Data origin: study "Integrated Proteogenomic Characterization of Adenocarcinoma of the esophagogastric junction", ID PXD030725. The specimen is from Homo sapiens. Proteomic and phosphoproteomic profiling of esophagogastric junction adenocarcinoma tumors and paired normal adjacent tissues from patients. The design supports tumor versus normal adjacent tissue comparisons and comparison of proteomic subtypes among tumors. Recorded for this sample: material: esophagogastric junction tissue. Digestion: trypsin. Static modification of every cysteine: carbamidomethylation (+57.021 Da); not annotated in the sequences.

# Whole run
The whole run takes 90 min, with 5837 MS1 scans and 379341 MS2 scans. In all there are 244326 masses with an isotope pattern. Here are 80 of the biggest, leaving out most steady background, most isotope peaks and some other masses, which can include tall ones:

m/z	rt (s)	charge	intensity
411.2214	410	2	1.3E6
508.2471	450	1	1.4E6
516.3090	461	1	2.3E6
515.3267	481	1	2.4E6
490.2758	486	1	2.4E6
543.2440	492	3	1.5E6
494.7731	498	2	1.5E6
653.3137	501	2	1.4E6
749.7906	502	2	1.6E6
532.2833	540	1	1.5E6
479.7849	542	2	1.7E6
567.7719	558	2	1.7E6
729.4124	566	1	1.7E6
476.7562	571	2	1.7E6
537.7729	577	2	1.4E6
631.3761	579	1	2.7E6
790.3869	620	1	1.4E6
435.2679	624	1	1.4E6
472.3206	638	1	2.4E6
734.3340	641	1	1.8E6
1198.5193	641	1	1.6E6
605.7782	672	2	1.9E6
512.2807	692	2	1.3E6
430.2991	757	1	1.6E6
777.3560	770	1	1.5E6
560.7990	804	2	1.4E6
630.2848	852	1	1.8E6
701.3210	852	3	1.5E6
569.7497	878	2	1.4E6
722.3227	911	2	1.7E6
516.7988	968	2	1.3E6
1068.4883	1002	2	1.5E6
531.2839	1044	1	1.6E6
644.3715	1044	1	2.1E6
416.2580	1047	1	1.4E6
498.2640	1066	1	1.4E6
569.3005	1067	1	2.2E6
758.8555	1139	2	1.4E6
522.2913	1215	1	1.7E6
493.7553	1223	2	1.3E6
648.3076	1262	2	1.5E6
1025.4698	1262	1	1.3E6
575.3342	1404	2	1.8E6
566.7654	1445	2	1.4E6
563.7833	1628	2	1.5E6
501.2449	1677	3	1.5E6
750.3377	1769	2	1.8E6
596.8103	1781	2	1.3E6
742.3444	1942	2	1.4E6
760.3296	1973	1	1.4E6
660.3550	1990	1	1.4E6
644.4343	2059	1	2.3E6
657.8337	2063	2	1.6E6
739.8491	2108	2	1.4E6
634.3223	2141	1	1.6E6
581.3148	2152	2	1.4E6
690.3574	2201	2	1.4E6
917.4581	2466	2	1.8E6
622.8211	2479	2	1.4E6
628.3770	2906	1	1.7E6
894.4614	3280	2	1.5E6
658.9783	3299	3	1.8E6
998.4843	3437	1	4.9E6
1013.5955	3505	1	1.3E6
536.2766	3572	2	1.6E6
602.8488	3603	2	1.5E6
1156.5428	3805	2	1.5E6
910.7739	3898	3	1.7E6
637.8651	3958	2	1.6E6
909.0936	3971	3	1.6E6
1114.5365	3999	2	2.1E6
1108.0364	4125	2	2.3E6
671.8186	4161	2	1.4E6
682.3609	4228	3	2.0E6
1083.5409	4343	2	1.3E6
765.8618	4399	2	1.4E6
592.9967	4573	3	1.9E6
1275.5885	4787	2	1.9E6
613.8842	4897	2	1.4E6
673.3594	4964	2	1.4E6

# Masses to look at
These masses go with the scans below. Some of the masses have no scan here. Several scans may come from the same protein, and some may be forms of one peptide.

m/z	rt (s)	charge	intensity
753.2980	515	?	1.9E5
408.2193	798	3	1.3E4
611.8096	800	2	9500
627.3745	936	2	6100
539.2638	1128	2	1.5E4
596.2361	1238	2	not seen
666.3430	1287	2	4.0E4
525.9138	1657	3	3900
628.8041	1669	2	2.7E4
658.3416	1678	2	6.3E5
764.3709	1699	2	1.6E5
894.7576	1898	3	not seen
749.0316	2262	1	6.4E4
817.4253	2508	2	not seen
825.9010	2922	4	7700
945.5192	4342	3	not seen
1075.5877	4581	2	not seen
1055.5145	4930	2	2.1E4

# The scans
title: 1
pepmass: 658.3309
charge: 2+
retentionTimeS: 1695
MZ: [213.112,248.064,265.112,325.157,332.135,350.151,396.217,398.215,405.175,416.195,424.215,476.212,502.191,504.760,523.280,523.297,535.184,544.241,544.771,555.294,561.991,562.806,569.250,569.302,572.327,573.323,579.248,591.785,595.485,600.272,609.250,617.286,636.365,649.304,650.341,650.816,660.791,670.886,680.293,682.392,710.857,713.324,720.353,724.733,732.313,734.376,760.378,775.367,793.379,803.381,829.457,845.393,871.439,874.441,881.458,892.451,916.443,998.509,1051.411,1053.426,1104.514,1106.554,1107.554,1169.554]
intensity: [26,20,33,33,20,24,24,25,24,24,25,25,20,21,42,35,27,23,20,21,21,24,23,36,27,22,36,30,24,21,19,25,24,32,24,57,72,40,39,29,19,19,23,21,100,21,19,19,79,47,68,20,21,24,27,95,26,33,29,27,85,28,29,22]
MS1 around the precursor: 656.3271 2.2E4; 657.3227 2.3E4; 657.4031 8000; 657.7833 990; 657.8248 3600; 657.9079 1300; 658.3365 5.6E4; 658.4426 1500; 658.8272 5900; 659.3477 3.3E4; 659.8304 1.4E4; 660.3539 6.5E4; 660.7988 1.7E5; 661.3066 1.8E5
Proposed sequence: QVD[Dehydrated]VVITCTGNK
Confidence in the match: likely
Fragment ions:
m/z 325.16: b3
m/z 332.14: y6-NH3++
m/z 396.22: a4
m/z 424.22: b4
m/z 476.21: int ITCT
m/z 523.28: b5
m/z 544.77: y10++
m/z 579.25: y5
m/z 636.37: b6
m/z 680.29: y6
m/z 775.37: y7-H2O
m/z 793.38: y7
m/z 874.44: y8-H2O
m/z 892.45: y8
m/z 998.51: b9
m/z 1169.55: b11

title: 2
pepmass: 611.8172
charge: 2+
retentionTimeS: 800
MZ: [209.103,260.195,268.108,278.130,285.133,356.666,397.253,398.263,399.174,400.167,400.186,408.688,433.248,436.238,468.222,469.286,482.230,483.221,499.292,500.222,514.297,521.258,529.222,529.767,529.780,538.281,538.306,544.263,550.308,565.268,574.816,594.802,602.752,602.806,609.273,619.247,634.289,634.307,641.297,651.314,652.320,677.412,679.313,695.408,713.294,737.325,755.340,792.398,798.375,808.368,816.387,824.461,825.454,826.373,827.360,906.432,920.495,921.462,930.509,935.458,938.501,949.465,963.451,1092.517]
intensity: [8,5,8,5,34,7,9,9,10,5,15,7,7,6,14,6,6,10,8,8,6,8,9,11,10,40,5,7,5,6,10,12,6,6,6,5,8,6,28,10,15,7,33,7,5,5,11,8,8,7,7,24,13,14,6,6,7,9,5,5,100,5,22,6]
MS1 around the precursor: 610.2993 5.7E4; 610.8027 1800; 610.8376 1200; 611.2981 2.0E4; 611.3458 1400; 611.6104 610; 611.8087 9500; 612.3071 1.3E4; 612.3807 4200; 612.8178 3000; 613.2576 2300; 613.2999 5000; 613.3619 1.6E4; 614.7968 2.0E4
Proposed sequence: FHNELNAHIK
Confidence in the match: confident
Fragment ions:
m/z 209.10: int AH
m/z 260.20: y2
m/z 285.13: b2
m/z 397.25: y3
m/z 399.17: b3
m/z 482.23: b8++
m/z 529.77: b9-H2O++
m/z 538.28: y9++
m/z 602.81: precursor-H2O++
m/z 641.30: b5
m/z 695.41: y6
m/z 737.33: b6-H2O
m/z 755.34: b6
m/z 808.37: b7-H2O
m/z 824.46: y7
m/z 826.37: b7
m/z 920.50: y8-H2O
m/z 921.46: y8-NH3
m/z 938.50: y8
m/z 963.45: b8

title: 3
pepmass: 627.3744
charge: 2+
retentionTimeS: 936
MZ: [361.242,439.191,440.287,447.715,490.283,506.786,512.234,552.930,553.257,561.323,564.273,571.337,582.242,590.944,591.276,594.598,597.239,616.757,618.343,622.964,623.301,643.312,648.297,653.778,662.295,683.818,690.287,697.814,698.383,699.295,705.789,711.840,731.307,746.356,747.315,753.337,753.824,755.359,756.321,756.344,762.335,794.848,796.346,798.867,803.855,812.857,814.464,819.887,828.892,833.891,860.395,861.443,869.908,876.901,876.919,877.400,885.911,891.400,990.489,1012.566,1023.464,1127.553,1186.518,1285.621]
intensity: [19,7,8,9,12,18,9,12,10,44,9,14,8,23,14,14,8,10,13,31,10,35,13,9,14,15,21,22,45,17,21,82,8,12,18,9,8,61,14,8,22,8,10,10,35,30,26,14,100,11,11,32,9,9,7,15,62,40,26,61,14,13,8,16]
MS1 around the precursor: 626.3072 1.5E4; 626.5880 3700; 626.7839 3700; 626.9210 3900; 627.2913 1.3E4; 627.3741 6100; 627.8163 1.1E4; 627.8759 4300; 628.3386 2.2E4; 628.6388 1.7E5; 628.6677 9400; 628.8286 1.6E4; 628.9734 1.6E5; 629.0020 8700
Proposed sequence: IKPTPVVSTPSK
Confidence in the match: possible
Fragment ions:
m/z 440.29: b4
m/z 506.79: y10++
m/z 618.34: y6
m/z 814.46: y8
m/z 1012.57: y10

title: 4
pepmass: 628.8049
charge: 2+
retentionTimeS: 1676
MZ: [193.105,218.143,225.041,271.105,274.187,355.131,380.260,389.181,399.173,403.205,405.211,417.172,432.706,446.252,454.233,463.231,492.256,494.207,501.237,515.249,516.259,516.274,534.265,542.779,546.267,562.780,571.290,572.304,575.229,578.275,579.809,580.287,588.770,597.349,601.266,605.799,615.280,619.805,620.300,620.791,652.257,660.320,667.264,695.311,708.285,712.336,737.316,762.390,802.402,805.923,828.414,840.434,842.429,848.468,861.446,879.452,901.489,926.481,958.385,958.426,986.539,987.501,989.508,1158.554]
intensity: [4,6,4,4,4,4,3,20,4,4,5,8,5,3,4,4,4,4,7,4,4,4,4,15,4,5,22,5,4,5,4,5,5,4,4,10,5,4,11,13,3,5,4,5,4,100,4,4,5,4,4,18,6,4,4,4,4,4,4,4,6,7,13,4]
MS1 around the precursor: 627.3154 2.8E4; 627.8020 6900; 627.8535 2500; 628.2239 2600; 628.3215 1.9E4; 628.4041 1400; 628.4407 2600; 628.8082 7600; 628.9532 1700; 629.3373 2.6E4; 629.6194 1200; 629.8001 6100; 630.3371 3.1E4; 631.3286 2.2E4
Proposed sequence: N[Deamidated]GPFKPNYYR
Confidence in the match: confident
Fragment ions:
m/z 389.18: a4
m/z 417.17: b4
m/z 501.24: y3
m/z 534.27: y8-NH3++
m/z 542.78: y8++
m/z 562.78: y9-NH3++
m/z 571.29: y9++
m/z 615.28: y4
m/z 619.81: precursor-H2O++
m/z 620.30: precursor-NH3++
m/z 695.31: y5-NH3
m/z 712.34: y5
m/z 840.43: y6
m/z 987.50: y7

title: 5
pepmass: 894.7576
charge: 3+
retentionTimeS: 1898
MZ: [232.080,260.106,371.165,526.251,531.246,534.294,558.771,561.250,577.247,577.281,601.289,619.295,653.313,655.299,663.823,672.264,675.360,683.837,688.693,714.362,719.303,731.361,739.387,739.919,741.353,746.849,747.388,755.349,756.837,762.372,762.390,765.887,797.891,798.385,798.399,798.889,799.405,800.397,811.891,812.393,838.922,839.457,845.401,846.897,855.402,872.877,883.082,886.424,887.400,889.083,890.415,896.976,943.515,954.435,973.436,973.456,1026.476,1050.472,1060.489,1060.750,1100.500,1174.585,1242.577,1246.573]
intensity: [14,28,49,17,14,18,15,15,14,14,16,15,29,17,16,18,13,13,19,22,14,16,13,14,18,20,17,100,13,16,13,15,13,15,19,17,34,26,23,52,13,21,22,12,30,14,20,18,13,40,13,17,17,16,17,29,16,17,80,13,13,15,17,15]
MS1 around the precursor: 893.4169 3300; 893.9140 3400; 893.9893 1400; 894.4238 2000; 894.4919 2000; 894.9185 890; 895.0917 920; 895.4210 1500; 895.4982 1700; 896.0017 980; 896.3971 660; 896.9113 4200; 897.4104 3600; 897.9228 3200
Proposed sequence: GNHVIRDEEVSSADISSSSEVISQH
Confidence in the match: probable
Fragment ions:
m/z 371.17: y3
m/z 653.31: b12-H2O++
m/z 755.35: b14++
m/z 811.89: b15++
m/z 846.90: b16-NH3++
m/z 855.40: b16++
m/z 886.42: y8
m/z 889.08: precursor-NH3+++
m/z 890.42: b17-NH3++
m/z 973.46: y9
m/z 1050.47: b20++
m/z 1060.49: y10

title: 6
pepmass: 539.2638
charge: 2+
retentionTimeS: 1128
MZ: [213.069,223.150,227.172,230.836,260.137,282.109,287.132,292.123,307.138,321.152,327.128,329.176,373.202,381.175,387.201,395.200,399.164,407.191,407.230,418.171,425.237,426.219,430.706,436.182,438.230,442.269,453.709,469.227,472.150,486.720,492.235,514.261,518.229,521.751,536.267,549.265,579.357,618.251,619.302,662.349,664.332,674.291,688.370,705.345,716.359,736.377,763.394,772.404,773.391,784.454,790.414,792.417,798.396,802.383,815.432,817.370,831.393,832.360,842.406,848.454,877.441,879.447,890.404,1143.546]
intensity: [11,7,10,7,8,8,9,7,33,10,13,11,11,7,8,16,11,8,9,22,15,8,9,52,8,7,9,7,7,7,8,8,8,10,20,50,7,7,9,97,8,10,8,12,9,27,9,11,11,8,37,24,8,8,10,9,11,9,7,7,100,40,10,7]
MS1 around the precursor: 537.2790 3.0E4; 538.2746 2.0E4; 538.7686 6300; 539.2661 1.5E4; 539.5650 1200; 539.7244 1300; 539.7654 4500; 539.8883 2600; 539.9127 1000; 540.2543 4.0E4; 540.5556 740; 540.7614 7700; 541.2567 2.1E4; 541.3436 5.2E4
Proposed sequence: AESQLLECK
Confidence in the match: confident
Fragment ions:
m/z 227.17: int LL
m/z 307.14: y2
m/z 329.18: int SQL
m/z 418.17: y3-H2O
m/z 430.71: y7-NH3++
m/z 436.18: y3
m/z 549.27: y4
m/z 662.35: y5
m/z 772.40: y6-H2O
m/z 773.39: y6-NH3
m/z 790.41: y6
m/z 877.44: y7

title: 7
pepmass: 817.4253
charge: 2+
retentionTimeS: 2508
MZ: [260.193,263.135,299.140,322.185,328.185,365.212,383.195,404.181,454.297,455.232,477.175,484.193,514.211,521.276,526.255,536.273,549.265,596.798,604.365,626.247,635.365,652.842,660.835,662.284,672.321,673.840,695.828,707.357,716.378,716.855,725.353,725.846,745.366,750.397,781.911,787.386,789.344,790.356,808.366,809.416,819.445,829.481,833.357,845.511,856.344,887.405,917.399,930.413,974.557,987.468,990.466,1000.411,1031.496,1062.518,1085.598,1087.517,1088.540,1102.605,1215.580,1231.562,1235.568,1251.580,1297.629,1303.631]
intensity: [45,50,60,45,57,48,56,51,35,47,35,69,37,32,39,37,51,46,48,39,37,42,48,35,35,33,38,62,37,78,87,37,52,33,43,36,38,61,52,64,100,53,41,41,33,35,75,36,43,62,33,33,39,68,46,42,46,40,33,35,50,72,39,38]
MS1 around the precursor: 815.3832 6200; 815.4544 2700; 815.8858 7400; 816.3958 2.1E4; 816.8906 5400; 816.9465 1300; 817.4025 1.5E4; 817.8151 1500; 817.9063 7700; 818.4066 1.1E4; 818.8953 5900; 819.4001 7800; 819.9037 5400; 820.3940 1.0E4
Proposed sequence: AIESMEQQLSELKK
Confidence in the match: confident
Fragment ions:
m/z 383.20: b4-H2O
m/z 604.37: y5
m/z 660.84: y11++
m/z 716.86: y12-NH3++
m/z 725.35: y12++
m/z 781.91: y13++
m/z 789.34: b7
m/z 845.51: y7
m/z 917.40: b8
m/z 1085.60: y9-NH3
m/z 1102.61: y9
m/z 1303.63: y11-NH3

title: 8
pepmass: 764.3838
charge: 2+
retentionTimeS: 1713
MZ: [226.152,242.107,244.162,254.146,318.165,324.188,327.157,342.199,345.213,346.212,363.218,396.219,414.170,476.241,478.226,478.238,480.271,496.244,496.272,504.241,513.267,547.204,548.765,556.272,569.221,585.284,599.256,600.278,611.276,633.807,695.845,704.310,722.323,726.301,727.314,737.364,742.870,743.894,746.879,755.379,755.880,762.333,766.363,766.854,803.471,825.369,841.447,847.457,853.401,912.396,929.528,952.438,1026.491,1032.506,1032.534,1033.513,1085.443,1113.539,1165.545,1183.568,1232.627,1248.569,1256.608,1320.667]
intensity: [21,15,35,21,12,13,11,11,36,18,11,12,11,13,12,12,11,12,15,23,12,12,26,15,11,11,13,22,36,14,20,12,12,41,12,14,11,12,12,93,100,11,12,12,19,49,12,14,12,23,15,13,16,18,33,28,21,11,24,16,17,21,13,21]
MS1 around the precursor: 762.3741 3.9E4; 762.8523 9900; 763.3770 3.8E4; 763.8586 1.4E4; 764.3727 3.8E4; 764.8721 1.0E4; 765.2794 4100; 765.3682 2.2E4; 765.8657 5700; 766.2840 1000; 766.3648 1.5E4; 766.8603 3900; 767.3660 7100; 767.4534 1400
Proposed sequence: HASSLDDVSLASTPK
Confidence in the match: confident
Fragment ions:
m/z 226.15: y2-H2O
m/z 244.16: y2
m/z 345.21: y3
m/z 478.24: b5-H2O
m/z 496.24: b5
m/z 504.24: b10-H2O++
m/z 548.77: b11++
m/z 611.28: b6
m/z 633.81: b13-H2O++
m/z 695.85: y14++
m/z 726.30: b7
m/z 755.38: precursor-H2O++
m/z 755.88: precursor-NH3++
m/z 825.37: b8
m/z 912.40: b9
m/z 1032.53: y10
m/z 1165.55: b12-H2O
m/z 1183.57: b12
m/z 1232.63: y12

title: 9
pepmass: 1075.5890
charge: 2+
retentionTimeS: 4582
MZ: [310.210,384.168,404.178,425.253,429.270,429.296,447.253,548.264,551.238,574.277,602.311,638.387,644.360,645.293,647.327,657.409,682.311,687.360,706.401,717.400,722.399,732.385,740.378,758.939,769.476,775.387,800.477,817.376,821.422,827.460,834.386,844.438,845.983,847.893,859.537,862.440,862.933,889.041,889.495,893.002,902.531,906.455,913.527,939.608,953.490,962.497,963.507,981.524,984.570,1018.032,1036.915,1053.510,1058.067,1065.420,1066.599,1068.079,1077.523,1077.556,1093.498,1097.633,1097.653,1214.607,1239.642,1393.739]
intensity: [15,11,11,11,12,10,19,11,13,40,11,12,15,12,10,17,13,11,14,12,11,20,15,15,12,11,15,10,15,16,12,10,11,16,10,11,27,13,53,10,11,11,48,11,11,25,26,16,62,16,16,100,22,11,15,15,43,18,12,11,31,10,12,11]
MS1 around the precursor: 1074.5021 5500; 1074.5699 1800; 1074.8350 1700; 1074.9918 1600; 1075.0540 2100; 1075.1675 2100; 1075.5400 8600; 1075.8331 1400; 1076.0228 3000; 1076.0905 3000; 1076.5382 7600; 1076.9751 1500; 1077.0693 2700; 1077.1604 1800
Proposed sequence: ILLSQTTGVAIPLHASSLDDV
Confidence in the match: likely
Fragment ions:
m/z 548.26: y5
m/z 638.39: b6-H2O
m/z 862.44: y17++
m/z 893.00: b18-H2O++
m/z 913.53: b9
m/z 953.49: y19-H2O++
m/z 962.50: y19++
m/z 984.57: b10
m/z 1053.51: y10
m/z 1066.60: precursor-H2O++
m/z 1097.65: b11
m/z 1393.74: y14

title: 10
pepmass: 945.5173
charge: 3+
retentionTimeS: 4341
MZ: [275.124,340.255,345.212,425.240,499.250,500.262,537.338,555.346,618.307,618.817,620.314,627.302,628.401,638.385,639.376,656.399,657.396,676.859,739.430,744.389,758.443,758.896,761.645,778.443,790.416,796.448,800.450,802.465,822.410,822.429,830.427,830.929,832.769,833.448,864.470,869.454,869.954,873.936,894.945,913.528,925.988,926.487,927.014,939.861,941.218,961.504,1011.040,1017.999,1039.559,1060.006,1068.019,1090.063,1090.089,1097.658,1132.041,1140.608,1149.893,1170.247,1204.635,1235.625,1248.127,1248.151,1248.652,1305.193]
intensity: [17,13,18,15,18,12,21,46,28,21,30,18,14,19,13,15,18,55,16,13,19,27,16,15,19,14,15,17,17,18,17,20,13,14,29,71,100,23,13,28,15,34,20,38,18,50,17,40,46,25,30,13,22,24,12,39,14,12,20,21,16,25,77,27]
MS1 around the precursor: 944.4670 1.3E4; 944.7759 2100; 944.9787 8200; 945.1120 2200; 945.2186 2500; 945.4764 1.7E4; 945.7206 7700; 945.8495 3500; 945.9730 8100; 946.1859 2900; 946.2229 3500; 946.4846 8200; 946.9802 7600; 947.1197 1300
Proposed sequence: ILLSQTTGVAIPLHASSLDDVSLASTPK
Confidence in the match: probable
Fragment ions:
m/z 340.26: b3
m/z 345.21: y3
m/z 537.34: b5-H2O
m/z 555.35: b5
m/z 628.40: a6
m/z 638.39: b6-H2O
m/z 639.38: b6-NH3
m/z 656.40: b6
m/z 739.43: b7-H2O
m/z 758.44: b15++
m/z 796.45: b8-H2O
m/z 802.47: y8
m/z 869.45: y17++
m/z 869.95: y17++ 13C
m/z 913.53: b9
m/z 925.99: y18++
m/z 939.86: precursor-NH3+++
m/z 961.50: y19++
m/z 1011.04: y20++
m/z 1039.56: y21++
m/z 1090.09: y22++
m/z 1097.66: b11
m/z 1140.61: y23++
m/z 1204.64: y24++
m/z 1248.15: y25++

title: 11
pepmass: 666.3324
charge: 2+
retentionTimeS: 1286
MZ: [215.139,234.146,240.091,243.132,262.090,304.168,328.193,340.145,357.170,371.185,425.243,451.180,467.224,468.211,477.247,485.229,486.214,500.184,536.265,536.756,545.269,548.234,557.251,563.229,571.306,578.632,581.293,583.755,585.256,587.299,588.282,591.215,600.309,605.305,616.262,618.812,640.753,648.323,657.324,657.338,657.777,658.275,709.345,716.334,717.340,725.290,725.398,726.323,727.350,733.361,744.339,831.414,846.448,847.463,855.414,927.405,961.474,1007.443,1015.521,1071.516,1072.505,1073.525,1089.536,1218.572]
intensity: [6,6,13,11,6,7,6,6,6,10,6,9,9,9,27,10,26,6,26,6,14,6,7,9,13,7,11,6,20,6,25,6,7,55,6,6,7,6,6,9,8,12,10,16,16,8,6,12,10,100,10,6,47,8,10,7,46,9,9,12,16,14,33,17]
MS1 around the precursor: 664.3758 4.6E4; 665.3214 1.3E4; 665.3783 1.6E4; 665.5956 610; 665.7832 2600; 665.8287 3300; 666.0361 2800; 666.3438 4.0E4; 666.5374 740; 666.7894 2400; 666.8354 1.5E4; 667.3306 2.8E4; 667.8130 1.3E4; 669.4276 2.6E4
Proposed sequence: LEQDLQQMQAK
Confidence in the match: confident
Fragment ions:
m/z 215.14: a2
m/z 243.13: b2
m/z 328.19: y3-H2O
m/z 371.19: b3
m/z 468.21: b4-H2O
m/z 477.25: y4
m/z 485.23: int QDLQ
m/z 486.21: b4
m/z 536.27: y9-H2O++
m/z 536.76: y9-NH3++
m/z 545.27: y9++
m/z 581.29: b5-H2O
m/z 588.28: y5-NH3
m/z 605.31: y5
m/z 657.32: precursor-H2O++
m/z 709.35: b6-H2O
m/z 716.33: y6-NH3
m/z 727.35: b6
m/z 733.36: y6
m/z 846.45: y7
m/z 855.41: b7
m/z 961.47: y8
m/z 1071.52: y9-H2O
m/z 1072.51: y9-NH3
m/z 1089.54: y9
m/z 1218.57: y10

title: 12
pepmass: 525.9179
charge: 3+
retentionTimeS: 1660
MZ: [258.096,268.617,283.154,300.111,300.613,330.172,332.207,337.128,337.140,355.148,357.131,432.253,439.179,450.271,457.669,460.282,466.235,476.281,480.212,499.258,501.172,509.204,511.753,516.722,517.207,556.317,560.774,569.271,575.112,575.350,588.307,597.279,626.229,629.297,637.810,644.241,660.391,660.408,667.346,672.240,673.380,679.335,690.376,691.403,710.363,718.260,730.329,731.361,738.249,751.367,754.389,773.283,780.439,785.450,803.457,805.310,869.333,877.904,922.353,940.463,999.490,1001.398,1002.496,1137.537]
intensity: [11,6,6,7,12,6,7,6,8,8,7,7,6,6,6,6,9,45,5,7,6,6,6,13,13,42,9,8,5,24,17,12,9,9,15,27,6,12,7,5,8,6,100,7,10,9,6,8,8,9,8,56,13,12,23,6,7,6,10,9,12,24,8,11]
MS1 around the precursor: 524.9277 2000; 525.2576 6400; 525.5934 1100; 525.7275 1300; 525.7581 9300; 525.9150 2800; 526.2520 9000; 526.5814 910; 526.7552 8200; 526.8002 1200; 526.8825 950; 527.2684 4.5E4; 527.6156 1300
Proposed sequence: M[Oxidation]GHSNTEIDVTSLR
Confidence in the match: probable
Fragment ions:
m/z 476.28: y4
m/z 575.35: y5
m/z 626.23: b6-H2O
m/z 644.24: b6
m/z 690.38: y6
m/z 773.28: b7
m/z 785.45: y7-H2O
m/z 803.46: y7
m/z 869.33: b8-NH3
m/z 1001.40: b9

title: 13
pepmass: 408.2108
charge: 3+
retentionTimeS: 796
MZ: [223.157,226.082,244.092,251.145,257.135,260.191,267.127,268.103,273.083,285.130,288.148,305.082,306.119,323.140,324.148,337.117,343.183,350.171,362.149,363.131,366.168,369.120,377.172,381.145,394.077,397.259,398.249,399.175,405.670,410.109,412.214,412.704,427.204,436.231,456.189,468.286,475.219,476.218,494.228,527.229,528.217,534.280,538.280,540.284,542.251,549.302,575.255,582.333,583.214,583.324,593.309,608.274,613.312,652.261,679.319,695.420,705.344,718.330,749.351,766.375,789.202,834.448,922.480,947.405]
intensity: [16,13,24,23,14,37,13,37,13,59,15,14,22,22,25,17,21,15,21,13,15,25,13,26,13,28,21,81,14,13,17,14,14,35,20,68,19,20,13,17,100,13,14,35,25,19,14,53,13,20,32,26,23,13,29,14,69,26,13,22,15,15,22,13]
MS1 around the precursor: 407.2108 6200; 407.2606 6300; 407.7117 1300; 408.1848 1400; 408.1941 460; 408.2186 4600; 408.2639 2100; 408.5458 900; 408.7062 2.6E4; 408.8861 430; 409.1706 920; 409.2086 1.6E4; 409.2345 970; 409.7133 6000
Same neutral mass as scan 2, in a different charge state and at about the same time. Shared peaks include scan 2's b2, b3, y2, y3, y6 and y9++.
Proposed sequence: FHNELNAHIK
Confidence in the match: confident
Fragment ions:
m/z 257.14: a2
m/z 260.19: y2
m/z 267.13: b2-H2O
m/z 285.13: b2
m/z 397.26: y3
m/z 399.18: b3
m/z 436.23: int LNAH
m/z 468.29: y4
m/z 528.22: b4
m/z 538.28: y9++
m/z 582.33: y5
m/z 695.42: y6

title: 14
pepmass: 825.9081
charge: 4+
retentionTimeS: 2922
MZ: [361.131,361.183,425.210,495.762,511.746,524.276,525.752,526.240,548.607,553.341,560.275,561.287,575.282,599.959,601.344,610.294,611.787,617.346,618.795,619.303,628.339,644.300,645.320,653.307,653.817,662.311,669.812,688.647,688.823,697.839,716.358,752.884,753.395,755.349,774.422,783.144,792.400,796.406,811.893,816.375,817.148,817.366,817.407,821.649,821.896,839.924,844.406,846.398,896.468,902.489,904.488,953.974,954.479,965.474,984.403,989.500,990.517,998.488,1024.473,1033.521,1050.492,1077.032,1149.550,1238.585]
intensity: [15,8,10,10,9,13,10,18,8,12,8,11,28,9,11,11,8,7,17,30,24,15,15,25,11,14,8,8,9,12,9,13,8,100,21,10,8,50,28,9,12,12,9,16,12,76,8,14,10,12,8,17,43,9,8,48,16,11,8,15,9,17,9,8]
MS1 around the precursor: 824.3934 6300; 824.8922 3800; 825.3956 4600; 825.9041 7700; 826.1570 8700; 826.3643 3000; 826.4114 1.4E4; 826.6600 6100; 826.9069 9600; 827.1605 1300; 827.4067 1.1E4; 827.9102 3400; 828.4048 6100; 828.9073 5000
Relative to scan 5, this peptide measures about 618.35 Da heavier. The peaks in common include that scan's b14++ and b15++. Shifted by that mass: scan 5's y3 to 989.50 (y8 here).
Proposed sequence: GNHVIRDEEVSSADISSSSEVISQHLVSYR
Confidence in the match: confident
Fragment ions:
m/z 361.13: int SSAD
m/z 425.21: y3
m/z 524.28: y4
m/z 525.75: b9++
m/z 560.28: y15+++
m/z 575.28: b10++
m/z 601.34: y10++
m/z 610.29: b11-NH3++
m/z 618.80: b11++
m/z 653.31: b12-H2O++
m/z 653.82: b12-NH3++
m/z 662.31: b12++
m/z 688.82: b13-H2O++
m/z 697.84: b13++
m/z 752.88: y13++
m/z 755.35: b14++
m/z 774.42: y6
m/z 792.40: b7
m/z 796.41: y14++
m/z 811.89: b15++
m/z 821.65: precursor-NH3++++
m/z 821.90: precursor-NH3++++ 13C
m/z 839.92: y15++
m/z 846.40: b16-H2O++
m/z 896.47: y16++
m/z 902.49: y7
m/z 953.97: y17++
m/z 989.50: y8
m/z 1050.49: b9
m/z 1149.55: b10

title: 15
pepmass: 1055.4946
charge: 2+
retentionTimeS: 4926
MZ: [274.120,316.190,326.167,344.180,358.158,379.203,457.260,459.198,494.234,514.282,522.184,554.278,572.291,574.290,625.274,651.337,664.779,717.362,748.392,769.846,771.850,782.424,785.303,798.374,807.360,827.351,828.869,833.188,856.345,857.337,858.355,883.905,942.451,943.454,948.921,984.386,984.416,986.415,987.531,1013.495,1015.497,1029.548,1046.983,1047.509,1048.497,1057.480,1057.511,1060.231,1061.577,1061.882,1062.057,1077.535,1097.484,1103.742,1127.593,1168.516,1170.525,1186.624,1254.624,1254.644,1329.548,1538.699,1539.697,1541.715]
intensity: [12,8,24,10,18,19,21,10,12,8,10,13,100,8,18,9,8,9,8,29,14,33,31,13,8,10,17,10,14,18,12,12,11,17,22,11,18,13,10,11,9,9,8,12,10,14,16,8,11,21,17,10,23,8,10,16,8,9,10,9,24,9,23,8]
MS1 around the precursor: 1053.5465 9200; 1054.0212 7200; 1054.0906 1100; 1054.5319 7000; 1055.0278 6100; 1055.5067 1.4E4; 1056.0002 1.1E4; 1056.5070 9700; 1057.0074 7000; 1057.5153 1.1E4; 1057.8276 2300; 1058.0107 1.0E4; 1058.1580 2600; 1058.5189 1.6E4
Proposed sequence: ITEIDPICALQACMDGFR
Confidence in the match: confident
Fragment ions:
m/z 274.12: int IC
m/z 316.19: a3
m/z 326.17: b3-H2O
m/z 344.18: b3
m/z 358.16: int EID
m/z 379.20: y3
m/z 457.26: b4
m/z 494.23: y4
m/z 554.28: b5-H2O
m/z 572.29: b5
m/z 625.27: y5
m/z 651.34: b6-H2O
m/z 664.78: y11++
m/z 769.85: y13++
m/z 782.42: b7
m/z 785.30: y6
m/z 827.35: y14++
m/z 856.35: y7
m/z 883.91: y15++
m/z 942.45: b8
m/z 984.42: y8
m/z 1013.50: b9
m/z 1046.98: precursor-NH3++
m/z 1097.48: y9
m/z 1168.52: y10
m/z 1254.64: b11
m/z 1538.70: y13

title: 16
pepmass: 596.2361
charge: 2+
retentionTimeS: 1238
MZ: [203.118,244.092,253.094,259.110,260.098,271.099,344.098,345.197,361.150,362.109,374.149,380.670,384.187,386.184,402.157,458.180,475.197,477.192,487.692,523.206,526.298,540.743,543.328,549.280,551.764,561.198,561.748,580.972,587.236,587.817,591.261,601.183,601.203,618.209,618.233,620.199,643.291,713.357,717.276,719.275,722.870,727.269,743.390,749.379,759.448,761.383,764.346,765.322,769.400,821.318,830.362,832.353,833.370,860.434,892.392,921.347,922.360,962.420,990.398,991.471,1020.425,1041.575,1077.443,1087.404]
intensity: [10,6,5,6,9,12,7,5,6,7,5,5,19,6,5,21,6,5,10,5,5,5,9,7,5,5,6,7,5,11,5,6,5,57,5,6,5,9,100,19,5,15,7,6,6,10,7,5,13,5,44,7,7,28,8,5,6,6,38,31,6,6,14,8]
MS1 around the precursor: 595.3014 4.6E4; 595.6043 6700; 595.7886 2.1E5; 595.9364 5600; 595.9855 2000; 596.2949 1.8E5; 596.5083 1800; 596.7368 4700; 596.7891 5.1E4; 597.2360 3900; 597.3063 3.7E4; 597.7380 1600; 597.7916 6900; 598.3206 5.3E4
Proposed sequence: NSCIVCNMGH
Confidence in the match: confident
Fragment ions:
m/z 344.10: b3-H2O
m/z 361.15: int SCI
m/z 362.11: b3
m/z 374.15: int VCN
m/z 458.18: y4
m/z 475.20: b4
m/z 587.24: precursor-H2O++
m/z 601.18: y5-NH3
m/z 618.21: y5
m/z 717.28: y6
m/z 830.36: y7
m/z 990.40: y8
m/z 1077.44: y9

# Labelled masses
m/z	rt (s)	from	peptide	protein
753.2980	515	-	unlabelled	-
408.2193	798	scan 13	FHNELNAHIK	TPR
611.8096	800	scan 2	FHNELNAHIK	TPR
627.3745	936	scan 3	IKPTPVVSTPSK (only a guess)	TPR, if the peptide is right
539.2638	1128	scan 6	AESQLLECK	TPR
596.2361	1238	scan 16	NSCIVCNMGH	AHCYL1 (or a close relative)
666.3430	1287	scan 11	LEQDLQQMQAK	TPR
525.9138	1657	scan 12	M[Oxidation]GHSNTEIDVTSLR	AHCYL1
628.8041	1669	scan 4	N[Deamidated]GPFKPNYYR	AHCYL1 (or a close relative)
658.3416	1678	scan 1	QVD[Dehydrated]VVITCTGNK (uncertain)	AHCYL1, if the peptide is right
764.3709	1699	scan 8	HASSLDDVSLASTPK	TPR
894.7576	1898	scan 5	GNHVIRDEEVSSADISSSSEVISQH	TPR
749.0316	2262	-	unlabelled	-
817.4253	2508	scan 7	AIESMEQQLSELKK	TPR
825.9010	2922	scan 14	GNHVIRDEEVSSADISSSSEVISQHLVSYR	TPR
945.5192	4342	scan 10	ILLSQTTGVAIPLHASSLDDVSLASTPK	TPR
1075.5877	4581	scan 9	ILLSQTTGVAIPLHASSLDDV (uncertain)	TPR, if the peptide is right
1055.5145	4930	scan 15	ITEIDPICALQACMDGFR	AHCYL1

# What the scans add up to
- Scans 2, 5, 6, 7, 8, 10, 11, 13 and 14: 8 peptides of Nucleoprotein TPR (TPR, P12270). These scans cover residues 275-284, 512-541, 616-643, 1025-1038, 1120-1128 and 1286-1296 of its 2363 residues. Scans 3 and 9 may belong here too.
- Scans 4, 12, 15 and 16: 4 peptides of S-adenosylhomocysteine hydrolase-like protein 1 (AHCYL1, O43865). These scans cover residues 339-356, 390-410 and 520-529 of its 530 residues. 2 of the peptides could also come from a close relative. Scan 1 may belong here too.